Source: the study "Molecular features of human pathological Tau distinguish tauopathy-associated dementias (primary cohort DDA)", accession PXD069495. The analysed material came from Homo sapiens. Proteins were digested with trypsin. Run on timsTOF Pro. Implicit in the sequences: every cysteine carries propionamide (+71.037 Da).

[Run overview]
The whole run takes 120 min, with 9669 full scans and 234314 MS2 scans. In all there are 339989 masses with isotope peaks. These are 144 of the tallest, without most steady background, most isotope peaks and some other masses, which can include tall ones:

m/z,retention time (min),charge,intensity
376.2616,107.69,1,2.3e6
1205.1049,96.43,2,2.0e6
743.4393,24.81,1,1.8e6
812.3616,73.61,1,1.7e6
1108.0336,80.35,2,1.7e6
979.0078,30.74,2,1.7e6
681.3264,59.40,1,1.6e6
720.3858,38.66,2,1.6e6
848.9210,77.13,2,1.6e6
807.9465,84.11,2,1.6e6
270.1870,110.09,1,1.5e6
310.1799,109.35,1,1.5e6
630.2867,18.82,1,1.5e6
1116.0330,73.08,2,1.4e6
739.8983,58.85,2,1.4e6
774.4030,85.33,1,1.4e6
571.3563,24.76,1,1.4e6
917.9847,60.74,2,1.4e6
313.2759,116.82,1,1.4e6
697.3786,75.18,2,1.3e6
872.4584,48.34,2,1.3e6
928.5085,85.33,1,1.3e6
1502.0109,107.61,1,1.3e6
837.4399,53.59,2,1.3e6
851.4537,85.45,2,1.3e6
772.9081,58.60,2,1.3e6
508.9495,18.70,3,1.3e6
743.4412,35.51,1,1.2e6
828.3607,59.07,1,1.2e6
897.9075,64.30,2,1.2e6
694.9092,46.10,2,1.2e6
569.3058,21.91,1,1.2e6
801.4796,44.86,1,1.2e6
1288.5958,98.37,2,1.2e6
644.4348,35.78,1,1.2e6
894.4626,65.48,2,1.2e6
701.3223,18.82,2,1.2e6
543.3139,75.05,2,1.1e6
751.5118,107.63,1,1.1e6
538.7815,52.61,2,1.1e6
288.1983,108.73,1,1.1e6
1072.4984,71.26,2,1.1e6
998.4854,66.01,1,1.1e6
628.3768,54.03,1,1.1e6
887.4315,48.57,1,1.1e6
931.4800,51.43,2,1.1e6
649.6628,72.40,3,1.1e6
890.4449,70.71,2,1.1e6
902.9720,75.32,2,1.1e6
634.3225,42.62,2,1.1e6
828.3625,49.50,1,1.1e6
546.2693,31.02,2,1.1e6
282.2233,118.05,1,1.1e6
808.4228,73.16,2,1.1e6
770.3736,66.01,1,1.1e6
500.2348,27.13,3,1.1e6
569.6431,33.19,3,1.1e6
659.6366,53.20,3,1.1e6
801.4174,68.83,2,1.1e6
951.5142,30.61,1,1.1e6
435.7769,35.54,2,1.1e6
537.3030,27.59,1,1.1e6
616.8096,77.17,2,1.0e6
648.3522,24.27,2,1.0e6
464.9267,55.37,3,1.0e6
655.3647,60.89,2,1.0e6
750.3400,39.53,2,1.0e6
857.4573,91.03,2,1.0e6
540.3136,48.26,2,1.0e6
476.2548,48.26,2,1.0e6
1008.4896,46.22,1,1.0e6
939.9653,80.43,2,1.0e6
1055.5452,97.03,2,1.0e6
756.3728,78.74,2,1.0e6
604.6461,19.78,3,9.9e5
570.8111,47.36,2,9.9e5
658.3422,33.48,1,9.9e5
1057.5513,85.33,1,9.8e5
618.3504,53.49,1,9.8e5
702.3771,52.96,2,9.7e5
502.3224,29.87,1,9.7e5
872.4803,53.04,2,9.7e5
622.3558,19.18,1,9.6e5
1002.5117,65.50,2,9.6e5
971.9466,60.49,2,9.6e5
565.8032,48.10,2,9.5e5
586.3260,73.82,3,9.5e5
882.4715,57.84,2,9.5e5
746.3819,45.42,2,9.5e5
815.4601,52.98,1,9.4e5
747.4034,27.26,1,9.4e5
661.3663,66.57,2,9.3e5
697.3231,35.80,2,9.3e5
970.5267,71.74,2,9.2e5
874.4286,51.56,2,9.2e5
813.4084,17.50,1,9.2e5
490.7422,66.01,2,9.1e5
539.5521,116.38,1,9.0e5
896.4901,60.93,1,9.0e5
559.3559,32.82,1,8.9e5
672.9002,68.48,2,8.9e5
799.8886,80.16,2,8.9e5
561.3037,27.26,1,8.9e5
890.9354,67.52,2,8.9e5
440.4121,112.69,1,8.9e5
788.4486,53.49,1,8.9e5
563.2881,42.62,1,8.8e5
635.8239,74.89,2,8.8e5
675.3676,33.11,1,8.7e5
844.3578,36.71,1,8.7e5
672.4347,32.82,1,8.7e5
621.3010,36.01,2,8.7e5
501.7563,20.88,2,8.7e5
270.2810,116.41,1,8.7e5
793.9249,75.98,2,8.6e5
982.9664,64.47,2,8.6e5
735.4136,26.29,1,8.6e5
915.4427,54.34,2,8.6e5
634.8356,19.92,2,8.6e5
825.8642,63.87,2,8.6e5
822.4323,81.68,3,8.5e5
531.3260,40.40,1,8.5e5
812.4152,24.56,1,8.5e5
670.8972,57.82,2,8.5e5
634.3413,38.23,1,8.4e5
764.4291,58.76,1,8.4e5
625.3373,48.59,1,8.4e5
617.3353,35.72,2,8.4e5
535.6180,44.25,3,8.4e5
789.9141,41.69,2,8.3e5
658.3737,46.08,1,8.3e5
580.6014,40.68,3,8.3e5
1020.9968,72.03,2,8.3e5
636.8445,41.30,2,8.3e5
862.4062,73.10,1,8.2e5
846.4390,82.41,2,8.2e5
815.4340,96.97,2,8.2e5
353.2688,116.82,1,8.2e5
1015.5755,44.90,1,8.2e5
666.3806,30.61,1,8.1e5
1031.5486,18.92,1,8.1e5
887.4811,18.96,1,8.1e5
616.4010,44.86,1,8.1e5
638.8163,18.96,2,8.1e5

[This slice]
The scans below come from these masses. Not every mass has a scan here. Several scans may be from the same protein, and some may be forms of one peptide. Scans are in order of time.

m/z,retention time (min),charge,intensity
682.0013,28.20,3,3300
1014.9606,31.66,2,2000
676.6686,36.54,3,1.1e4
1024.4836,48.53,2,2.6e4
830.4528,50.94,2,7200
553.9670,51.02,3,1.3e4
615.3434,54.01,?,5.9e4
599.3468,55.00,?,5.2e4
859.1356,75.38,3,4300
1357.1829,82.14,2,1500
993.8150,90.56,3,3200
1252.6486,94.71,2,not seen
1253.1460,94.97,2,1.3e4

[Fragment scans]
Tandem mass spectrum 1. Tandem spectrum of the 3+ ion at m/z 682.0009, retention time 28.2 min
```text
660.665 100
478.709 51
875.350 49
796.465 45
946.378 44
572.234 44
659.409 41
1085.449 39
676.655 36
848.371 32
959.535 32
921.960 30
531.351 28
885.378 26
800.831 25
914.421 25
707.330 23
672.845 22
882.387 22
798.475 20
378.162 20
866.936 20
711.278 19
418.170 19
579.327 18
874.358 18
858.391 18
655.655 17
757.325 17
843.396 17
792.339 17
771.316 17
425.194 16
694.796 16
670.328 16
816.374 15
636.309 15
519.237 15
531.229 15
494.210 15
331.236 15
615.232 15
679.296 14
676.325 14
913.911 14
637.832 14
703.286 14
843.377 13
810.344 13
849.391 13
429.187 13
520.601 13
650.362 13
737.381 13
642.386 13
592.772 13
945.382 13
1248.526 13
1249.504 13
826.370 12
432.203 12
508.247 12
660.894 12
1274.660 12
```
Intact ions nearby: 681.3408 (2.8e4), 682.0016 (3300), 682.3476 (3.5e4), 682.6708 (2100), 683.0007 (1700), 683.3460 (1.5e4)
Interpreted peaks: 331.236 is y_3 +LAK; 531.351 is y_5 +SI; 659.409 is y_6 +Q; 796.465 is y_7 +H; 959.535 is y_8 +Y; 672.845 is y_12++; 866.936 is y_15++ +IM(ox)Q; 636.309 is y_16+++ +C; 425.194 is b_3 +HCI; 572.234 is b_4 +M(ox); 771.316 is b_6 +QA; 885.378 is b_7 +N; 478.709 is b_8++ +A; 1085.449 is b_9 +E; 1248.526 is b_10 +Y; 757.325 is b_12++ +HQ; 800.831 is b_13++ +S; 913.911 is b_15++ +IL; 642.386 is y_6-NH3; 707.330 is b_6-CH4SO; 848.371 is b_14-H2O++; 660.665 is precursor-CH4SO+++; 676.325 is precursor-NH3+++; 429.187 is YHQ internal
Likeliest peptide: HCIM(ox)QANAEYHQSILAK
Posterior probability: 0.99
Competing matches: none close
From: Programmed cell death 6-interacting protein (PDCD6IP, Q8WUM4)

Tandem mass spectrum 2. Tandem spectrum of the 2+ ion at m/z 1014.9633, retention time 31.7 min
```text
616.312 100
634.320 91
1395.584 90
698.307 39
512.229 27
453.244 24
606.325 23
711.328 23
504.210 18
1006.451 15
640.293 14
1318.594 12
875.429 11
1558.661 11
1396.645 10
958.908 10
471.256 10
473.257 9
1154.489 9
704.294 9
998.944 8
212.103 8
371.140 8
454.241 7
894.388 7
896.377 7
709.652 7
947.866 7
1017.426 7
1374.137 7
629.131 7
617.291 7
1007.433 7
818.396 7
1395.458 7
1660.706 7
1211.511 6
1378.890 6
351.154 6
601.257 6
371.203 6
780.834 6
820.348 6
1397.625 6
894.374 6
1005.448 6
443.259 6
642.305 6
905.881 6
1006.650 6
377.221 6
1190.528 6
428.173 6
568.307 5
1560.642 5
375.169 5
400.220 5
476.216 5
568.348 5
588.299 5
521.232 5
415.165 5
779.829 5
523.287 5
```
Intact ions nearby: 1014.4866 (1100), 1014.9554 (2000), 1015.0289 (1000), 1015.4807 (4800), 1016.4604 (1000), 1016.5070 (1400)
Interpreted peaks: 512.229 is y_3 +YCR; 640.293 is y_4 +Q; 711.328 is y_5 +A; 1154.489 is y_9; 1211.511 is y_10 +G; 1395.584 is y_12 +PS; 698.307 is y_12++; 1558.661 is y_13 +Y; 779.829 is y_13++; 894.388 is y_15++ +QT; 471.256 is b_4; 634.320 is b_5 +Y; 818.396 is b_7 +PS; 875.429 is b_8 +G; 1190.528 is b_11 +GEE; 1318.594 is b_12 +Q; 453.244 is b_4-H2O; 616.312 is b_5-H2O; 617.291 is b_5-NH3; 443.259 is a_4; 606.325 is a_5; 1006.451 is precursor-NH3++; 521.232 is QQTY internal
Likeliest peptide: IQQTYPSGGEEQAQYCR
Posterior probability: 0.99
Competing matches: none close
From: Programmed cell death 6-interacting protein (PDCD6IP, Q8WUM4)

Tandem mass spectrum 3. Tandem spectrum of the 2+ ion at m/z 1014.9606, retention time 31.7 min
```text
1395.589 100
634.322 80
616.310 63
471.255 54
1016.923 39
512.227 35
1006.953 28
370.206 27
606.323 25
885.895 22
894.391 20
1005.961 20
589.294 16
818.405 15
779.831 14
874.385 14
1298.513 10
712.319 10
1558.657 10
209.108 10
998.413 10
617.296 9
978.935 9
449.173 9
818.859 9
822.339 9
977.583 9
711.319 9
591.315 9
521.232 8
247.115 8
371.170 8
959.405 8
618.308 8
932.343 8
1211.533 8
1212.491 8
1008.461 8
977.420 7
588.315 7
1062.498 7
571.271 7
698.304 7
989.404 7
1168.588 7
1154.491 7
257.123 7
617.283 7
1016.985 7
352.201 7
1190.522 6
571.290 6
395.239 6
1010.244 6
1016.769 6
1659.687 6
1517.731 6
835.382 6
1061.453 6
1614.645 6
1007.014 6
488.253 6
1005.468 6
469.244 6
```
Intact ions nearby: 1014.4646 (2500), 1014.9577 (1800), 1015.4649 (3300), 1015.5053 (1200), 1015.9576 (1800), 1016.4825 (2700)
The same precursor as scan 2 and at about the same time. Recurring here: that scan's y_5, y_9, y_10, y_12, y_12++, y_13, y_13++ and y_15++.
Interpreted peaks: 512.227 is y_3 +YCR; 711.319 is y_5 +AQ; 1154.491 is y_9; 1211.533 is y_10 +G; 1395.589 is y_12 +PS; 698.304 is y_12++; 1558.657 is y_13 +Y; 779.831 is y_13++; 1659.687 is y_14 +T; 894.391 is y_15++ +Q; 370.206 is b_3 +IQQ; 471.255 is b_4 +T; 634.322 is b_5 +Y; 818.405 is b_7 +PS; 1190.522 is b_11; 352.201 is b_3-H2O; 616.310 is b_5-H2O; 617.296 is b_5-NH3; 606.323 is a_5; 1005.961 is precursor-H2O++; 257.123 is QQ internal; 521.232 is QQTY internal
Likeliest peptide: IQQTYPSGGEEQAQYCR
Posterior probability: 0.99
Competing matches: none close
From: Programmed cell death 6-interacting protein (PDCD6IP, Q8WUM4)

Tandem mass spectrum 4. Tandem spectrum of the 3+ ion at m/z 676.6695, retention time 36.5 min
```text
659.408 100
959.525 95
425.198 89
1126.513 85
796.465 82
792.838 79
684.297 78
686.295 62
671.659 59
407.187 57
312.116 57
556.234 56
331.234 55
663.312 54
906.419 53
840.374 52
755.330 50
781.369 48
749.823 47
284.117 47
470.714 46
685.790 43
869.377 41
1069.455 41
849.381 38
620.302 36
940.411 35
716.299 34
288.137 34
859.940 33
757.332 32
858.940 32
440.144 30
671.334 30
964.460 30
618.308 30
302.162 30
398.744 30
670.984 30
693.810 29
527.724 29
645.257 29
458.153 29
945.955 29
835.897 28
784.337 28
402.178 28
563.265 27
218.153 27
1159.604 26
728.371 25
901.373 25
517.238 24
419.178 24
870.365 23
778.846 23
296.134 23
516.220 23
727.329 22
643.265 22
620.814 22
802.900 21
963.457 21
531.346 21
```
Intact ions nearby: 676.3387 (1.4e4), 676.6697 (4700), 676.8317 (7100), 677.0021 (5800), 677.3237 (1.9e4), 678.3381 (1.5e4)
Relative to scan 1, this peptide measures about 15.99 Da lighter. The peaks in common include scan 1's b_3, y_3, y_5, y_6, y_7 and y_8. Moved by the same mass, divided by the ion's charge: that scan's b_4 to 556.234, b_6 to 755.330, b_7 to 869.377, b_8++ to 470.714, b_9 to 1069.455.
Interpreted peaks: 218.153 is y_2 +AK; 331.234 is y_3 +L; 531.346 is y_5 +SI; 659.408 is y_6 +Q; 796.465 is y_7 +H; 398.744 is y_7++; 959.525 is y_8 +Y; 1159.604 is y_10 +AE; 858.940 is y_15++; 945.955 is y_16++ +C; 312.116 is b_2 +HC; 425.198 is b_3 +I; 556.234 is b_4 +M; 684.297 is b_5 +Q; 755.330 is b_6 +A; 869.377 is b_7 +N; 940.411 is b_8 +A; 470.714 is b_8++; 1069.455 is b_9 +E; 792.838 is b_13++; 849.381 is b_14++ +I; 728.371 is y_13-NH3++; 407.187 is b_3-H2O; 784.337 is b_13-NH3++; 840.374 is b_14-H2O++; 284.117 is a_2; 670.984 is precursor-NH3+++; 288.137 is CI internal; 419.178 is CIM internal; 516.220 is YHQS internal
Likeliest peptide: HCIMQANAEYHQSILAK
Posterior probability: 0.99
Competing matches: none close
From: Programmed cell death 6-interacting protein (PDCD6IP, Q8WUM4)

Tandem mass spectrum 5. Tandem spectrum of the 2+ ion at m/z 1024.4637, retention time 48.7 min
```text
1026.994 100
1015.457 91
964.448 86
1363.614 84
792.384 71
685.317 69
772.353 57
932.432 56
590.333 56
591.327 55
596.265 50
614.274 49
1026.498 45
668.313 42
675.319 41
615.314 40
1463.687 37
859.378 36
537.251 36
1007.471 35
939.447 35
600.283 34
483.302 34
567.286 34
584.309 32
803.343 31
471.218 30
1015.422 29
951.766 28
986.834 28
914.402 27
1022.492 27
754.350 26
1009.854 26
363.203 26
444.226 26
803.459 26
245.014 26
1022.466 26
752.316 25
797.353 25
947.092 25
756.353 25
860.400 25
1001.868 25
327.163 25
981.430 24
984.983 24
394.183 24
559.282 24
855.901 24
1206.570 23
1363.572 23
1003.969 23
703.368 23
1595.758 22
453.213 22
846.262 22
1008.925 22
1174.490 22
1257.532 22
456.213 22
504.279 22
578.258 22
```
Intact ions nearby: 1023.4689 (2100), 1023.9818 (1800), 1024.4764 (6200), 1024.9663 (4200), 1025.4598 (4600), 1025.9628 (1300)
Interpreted peaks: 363.203 is y_3 +STR; 590.333 is y_5 +LN; 792.384 is y_7 +SD; 939.447 is y_8 +F; 1026.498 is y_9 +S; 1363.614 is y_12 +SSY; 932.432 is y_18++; 456.213 is b_5; 614.274 is b_7 +SA; 685.317 is b_8 +A; 772.353 is b_9 +S; 859.378 is b_10 +S; 596.265 is b_7-H2O; 754.350 is b_9-H2O; 1015.457 is precursor-H2O++
Likeliest peptide: SPPSSSAASSYSFSDLNSTR
Posterior probability: 0.98
Competing matches: none close
From: Emerin (EMD, P50402)

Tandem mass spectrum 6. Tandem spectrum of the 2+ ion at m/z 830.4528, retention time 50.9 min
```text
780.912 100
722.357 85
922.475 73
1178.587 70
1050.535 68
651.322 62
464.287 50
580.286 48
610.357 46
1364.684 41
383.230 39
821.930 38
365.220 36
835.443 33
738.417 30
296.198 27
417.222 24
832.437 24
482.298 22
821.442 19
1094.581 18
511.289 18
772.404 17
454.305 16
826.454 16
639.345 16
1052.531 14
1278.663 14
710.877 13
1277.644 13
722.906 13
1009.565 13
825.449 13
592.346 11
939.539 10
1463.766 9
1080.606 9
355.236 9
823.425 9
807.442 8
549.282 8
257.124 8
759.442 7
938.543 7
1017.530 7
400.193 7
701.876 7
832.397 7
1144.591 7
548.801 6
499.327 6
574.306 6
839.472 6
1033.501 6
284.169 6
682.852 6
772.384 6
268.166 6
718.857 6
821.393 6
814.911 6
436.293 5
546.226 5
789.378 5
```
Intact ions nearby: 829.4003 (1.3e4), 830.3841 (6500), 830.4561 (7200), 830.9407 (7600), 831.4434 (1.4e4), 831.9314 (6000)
Interpreted peaks: 417.222 is y_3 +NQR; 580.286 is y_4 +Y; 651.322 is y_5 +A; 722.357 is y_6 +A; 835.443 is y_7 +L; 922.475 is y_8 +S; 1050.535 is y_9 +Q; 1178.587 is y_10 +Q; 1364.684 is y_12 +SV; 682.852 is y_12++; 1463.766 is y_13 +V; 780.912 is y_14++ +P; 296.198 is b_3 +VPV; 383.230 is b_4 +S; 482.298 is b_5 +V; 610.357 is b_6 +Q; 738.417 is b_7 +Q; 825.449 is b_8 +S; 1009.565 is b_10 +LA; 1080.606 is b_11 +A; 400.193 is y_3-NH3; 1033.501 is y_9-NH3; 772.404 is y_14-NH3++; 365.220 is b_4-H2O; 464.287 is b_5-H2O; 592.346 is b_6-H2O; 807.442 is b_8-H2O; 355.236 is a_4; 454.305 is a_5; 821.442 is precursor-H2O++; 821.930 is precursor-NH3++; 257.124 is QQ internal; 511.289 is PVSVQ internal; 639.345 is PVSVQQ internal
Likeliest peptide: VPVSVQQSLAAYNQR
Posterior probability: 0.99
Competing matches: none close
From: Programmed cell death 6-interacting protein (PDCD6IP, Q8WUM4)

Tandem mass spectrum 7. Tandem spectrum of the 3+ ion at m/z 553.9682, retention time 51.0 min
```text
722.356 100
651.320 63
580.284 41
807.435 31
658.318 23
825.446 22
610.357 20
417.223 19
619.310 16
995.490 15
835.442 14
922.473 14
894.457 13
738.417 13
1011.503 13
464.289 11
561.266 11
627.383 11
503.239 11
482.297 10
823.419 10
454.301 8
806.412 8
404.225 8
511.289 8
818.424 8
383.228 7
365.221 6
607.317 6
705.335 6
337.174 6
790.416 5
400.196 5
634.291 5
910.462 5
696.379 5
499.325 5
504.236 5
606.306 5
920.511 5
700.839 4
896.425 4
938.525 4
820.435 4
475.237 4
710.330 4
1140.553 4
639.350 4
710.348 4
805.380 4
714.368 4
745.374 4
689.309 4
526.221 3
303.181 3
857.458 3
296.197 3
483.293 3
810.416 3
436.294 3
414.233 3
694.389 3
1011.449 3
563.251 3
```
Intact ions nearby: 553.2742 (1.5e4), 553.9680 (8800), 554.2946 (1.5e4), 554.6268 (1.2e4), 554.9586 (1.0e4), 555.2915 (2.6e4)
The same neutral mass as scan 6, in a different charge state and at about the same time. The peaks in common include scan 6's b_7, b_8, y_3, y_4, y_5, y_6, y_7 and y_8.
Interpreted peaks: 303.181 is y_2 +QR; 417.223 is y_3 +N; 580.284 is y_4 +Y; 651.320 is y_5 +A; 722.356 is y_6 +A; 835.442 is y_7 +L; 922.473 is y_8 +S; 296.197 is b_3 +VPV; 383.228 is b_4 +S; 482.297 is b_5 +V; 610.357 is b_6 +Q; 738.417 is b_7 +Q; 825.446 is b_8 +S; 938.525 is b_9 +L; 400.196 is y_3-NH3; 563.251 is y_4-NH3; 634.291 is y_5-NH3; 705.335 is y_6-NH3; 365.221 is b_4-H2O; 464.289 is b_5-H2O; 807.435 is b_8-H2O; 920.511 is b_9-H2O; 454.301 is a_5; 414.233 is VSVQ internal; 511.289 is PVSVQ internal; 639.350 is PVSVQQ internal
Likeliest peptide: VPVSVQQSLAAYNQR
Posterior probability: 0.99
Competing matches: none close
From: Programmed cell death 6-interacting protein (PDCD6IP, Q8WUM4)

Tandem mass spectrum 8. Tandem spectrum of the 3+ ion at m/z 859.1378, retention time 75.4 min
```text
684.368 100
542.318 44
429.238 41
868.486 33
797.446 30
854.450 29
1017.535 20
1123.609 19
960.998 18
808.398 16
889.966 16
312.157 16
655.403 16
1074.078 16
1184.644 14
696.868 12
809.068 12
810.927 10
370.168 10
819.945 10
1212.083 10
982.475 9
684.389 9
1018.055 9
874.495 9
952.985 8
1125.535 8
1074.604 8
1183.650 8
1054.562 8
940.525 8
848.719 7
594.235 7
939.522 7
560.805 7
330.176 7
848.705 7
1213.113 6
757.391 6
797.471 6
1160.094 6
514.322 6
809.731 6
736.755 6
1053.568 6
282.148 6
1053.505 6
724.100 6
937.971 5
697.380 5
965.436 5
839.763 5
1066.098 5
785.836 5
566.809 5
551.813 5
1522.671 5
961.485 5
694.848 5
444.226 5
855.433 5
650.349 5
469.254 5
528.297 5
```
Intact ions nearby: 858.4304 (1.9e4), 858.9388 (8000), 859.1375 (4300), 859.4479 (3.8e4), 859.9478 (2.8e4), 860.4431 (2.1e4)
Interpreted peaks: 684.368 is y_7; 797.446 is y_8 +I; 868.486 is y_9 +A; 939.522 is y_10 +A; 1053.568 is y_11 +N; 696.868 is y_14++ +PEL; 960.998 is y_18++; 1017.535 is y_19++ +L; 1123.609 is y_21++ +VL; 429.238 is b_4; 542.318 is b_5 +L; 655.403 is b_6 +L; 1183.650 is b_10; 854.450 is b_15++; 889.966 is b_16++ +A; 1074.078 is b_20++; 312.157 is b_3-H2O; 940.525 is b_8-NH3; 514.322 is a_5
Likeliest peptide: DTIVLLCKPEPELNAAIPSANPAK
Posterior probability: 0.90
Competing matches: none close
From: Programmed cell death 6-interacting protein (PDCD6IP, Q8WUM4)

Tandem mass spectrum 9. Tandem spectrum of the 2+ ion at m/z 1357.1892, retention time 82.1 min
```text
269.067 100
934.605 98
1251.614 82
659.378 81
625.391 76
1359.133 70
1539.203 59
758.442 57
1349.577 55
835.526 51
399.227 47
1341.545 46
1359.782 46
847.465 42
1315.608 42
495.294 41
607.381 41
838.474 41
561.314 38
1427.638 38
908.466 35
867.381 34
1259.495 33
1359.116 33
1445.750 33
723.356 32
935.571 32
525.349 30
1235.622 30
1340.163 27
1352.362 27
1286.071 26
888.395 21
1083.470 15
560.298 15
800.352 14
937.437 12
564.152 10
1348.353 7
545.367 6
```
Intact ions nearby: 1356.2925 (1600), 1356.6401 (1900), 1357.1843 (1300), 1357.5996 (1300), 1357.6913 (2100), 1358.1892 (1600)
Interpreted peaks: 560.298 is y_5; 659.378 is y_6 +V; 758.442 is y_7 +V; 625.391 is b_6; 835.526 is b_8 +PL; 934.605 is b_9 +V; 607.381 is b_6-H2O; 399.227 is VAID internal
Likeliest peptide: VLPLTTPLVDGEDESSSGASVVAIDNK
Posterior probability: 0.60
Competing matches: none close
From: TSC22 domain family protein 1 (TSC22D1, Q15714), if the peptide is right

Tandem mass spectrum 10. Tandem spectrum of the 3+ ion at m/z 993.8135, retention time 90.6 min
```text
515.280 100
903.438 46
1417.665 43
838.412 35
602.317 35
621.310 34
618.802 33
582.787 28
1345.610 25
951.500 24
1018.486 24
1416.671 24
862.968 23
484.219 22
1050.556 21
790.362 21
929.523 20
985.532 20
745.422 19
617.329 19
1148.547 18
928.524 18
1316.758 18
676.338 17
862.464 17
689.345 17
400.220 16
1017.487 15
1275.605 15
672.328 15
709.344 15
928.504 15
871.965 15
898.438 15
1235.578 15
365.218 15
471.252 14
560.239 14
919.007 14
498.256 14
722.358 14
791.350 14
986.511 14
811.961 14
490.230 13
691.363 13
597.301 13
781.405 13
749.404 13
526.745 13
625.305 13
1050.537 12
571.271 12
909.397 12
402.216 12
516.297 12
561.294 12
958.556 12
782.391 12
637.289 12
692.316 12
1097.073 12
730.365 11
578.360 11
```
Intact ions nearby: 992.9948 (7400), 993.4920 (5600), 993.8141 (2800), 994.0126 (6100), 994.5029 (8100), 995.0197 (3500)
Interpreted peaks: 561.294 is y_5; 790.362 is y_7 +DN; 903.438 is y_8 +L; 1017.487 is y_9 +N; 1345.610 is y_12 +AEQ; 1416.671 is y_13 +A; 621.310 is b_5; 909.397 is b_7 +NC; 1235.578 is b_11
Likeliest peptide: SCVLFNCAALASQIAAEQNLDNDEGLK
Posterior probability: 0.90
Competing matches: none close
From: Programmed cell death 6-interacting protein (PDCD6IP, Q8WUM4)

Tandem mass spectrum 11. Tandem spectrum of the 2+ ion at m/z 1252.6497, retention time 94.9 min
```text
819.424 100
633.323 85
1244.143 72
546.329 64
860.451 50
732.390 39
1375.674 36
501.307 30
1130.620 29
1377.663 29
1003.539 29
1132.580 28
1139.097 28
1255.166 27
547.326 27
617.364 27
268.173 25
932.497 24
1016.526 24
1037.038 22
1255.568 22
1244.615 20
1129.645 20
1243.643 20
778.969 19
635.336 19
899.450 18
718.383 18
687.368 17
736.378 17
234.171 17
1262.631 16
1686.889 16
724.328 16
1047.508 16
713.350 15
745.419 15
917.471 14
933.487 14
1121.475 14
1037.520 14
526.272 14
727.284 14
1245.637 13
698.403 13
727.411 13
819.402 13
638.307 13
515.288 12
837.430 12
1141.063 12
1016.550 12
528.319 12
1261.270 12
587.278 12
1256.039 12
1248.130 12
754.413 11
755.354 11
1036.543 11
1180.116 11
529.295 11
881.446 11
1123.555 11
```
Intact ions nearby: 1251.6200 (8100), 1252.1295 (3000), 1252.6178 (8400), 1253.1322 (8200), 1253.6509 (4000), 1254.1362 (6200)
Interpreted peaks: 633.323 is y_5; 732.390 is y_6 +V; 819.424 is y_7 +S; 932.497 is y_8 +L; 1003.539 is y_9 +A; 1132.580 is y_10 +E; 1375.674 is y_12 +NE; 1036.543 is y_19++; 546.329 is b_5; 617.364 is b_6 +A; 745.419 is b_7 +Q; 860.451 is b_8 +D; 917.471 is b_9 +G; 1016.550 is b_10 +V; 1129.645 is b_11 +I; 1244.615 is y_11-NH3; 736.378 is y_13-NH3++; 528.319 is b_5-H2O; 727.411 is b_7-H2O; 899.450 is b_9-H2O; 1243.643 is precursor-H2O++; 1244.143 is precursor-NH3++; 1037.038 is y_19++ M+1
Likeliest peptide: FLTALAQDGVINEEALSVTELDR
Posterior probability: 0.99
Competing matches: none close
From: Programmed cell death 6-interacting protein (PDCD6IP, Q8WUM4)

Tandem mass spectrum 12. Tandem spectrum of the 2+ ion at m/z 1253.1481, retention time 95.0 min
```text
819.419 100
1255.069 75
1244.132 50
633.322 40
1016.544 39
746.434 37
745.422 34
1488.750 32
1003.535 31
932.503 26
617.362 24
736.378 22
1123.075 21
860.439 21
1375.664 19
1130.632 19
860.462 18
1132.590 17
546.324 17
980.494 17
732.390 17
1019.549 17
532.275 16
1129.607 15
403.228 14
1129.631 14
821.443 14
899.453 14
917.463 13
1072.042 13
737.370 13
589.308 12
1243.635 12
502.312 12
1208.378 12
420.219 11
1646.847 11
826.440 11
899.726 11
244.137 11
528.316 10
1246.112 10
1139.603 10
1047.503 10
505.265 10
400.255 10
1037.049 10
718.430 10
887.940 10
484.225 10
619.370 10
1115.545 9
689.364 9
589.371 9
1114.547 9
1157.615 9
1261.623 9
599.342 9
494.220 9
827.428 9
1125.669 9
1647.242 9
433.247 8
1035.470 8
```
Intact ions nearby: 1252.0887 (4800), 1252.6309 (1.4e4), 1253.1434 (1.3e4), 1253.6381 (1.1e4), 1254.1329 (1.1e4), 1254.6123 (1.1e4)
Interpreted peaks: 403.228 is y_3 +LDR; 532.275 is y_4 +E; 633.322 is y_5 +T; 732.390 is y_6 +V; 819.419 is y_7 +S; 932.503 is y_8 +L; 1003.535 is y_9 +A; 1132.590 is y_10 +E; 1261.623 is y_11 +E; 1375.664 is y_12 +N; 1488.750 is y_13 +I; 1072.042 is y_20++; 433.247 is b_4; 546.324 is b_5 +L; 617.362 is b_6 +A; 745.422 is b_7 +Q; 860.462 is b_8 +D; 917.463 is b_9 +G; 1016.544 is b_10 +V; 1129.631 is b_11 +I; 1115.545 is y_10-NH3; 736.378 is y_13-NH3++; 528.316 is b_5-H2O; 899.453 is b_9-H2O; 589.371 is a_6; 1243.635 is precursor-H2O++; 1244.132 is precursor-NH3++; 1130.632 is b_11 M+1
Likeliest peptide: FLTALAQDGVINEEALSVTELDR via the M+1 peak
Posterior probability: 0.90
Competing matches: none close
From: Programmed cell death 6-interacting protein (PDCD6IP, Q8WUM4)

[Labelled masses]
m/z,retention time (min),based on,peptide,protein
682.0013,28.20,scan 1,HCIM(ox)QANAEYHQSILAK,PDCD6IP
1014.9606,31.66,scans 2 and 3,IQQTYPSGGEEQAQYCR,PDCD6IP
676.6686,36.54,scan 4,HCIMQANAEYHQSILAK,PDCD6IP
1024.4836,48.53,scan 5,SPPSSSAASSYSFSDLNSTR,EMD
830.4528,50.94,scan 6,VPVSVQQSLAAYNQR,PDCD6IP
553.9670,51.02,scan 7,VPVSVQQSLAAYNQR,PDCD6IP
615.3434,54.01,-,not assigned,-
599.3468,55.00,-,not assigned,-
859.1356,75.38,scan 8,DTIVLLCKPEPELNAAIPSANPAK,PDCD6IP
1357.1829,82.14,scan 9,VLPLTTPLVDGEDESSSGASVVAIDNK (uncertain),"TSC22D1, if the peptide is right"
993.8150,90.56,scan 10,SCVLFNCAALASQIAAEQNLDNDEGLK,PDCD6IP
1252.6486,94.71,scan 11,FLTALAQDGVINEEALSVTELDR,PDCD6IP
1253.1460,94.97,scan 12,FLTALAQDGVINEEALSVTELDR via the M+1 peak,PDCD6IP

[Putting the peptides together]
- Scans 1, 2, 3, 4, 6, 7, 8, 10, 11 and 12: 6 peptides of Programmed cell death 6-interacting protein (PDCD6IP, Q8WUM4). These scans cover residues 25-41, 121-147, 249-265, 359-373, 518-541 and 584-606 of its 868 residues.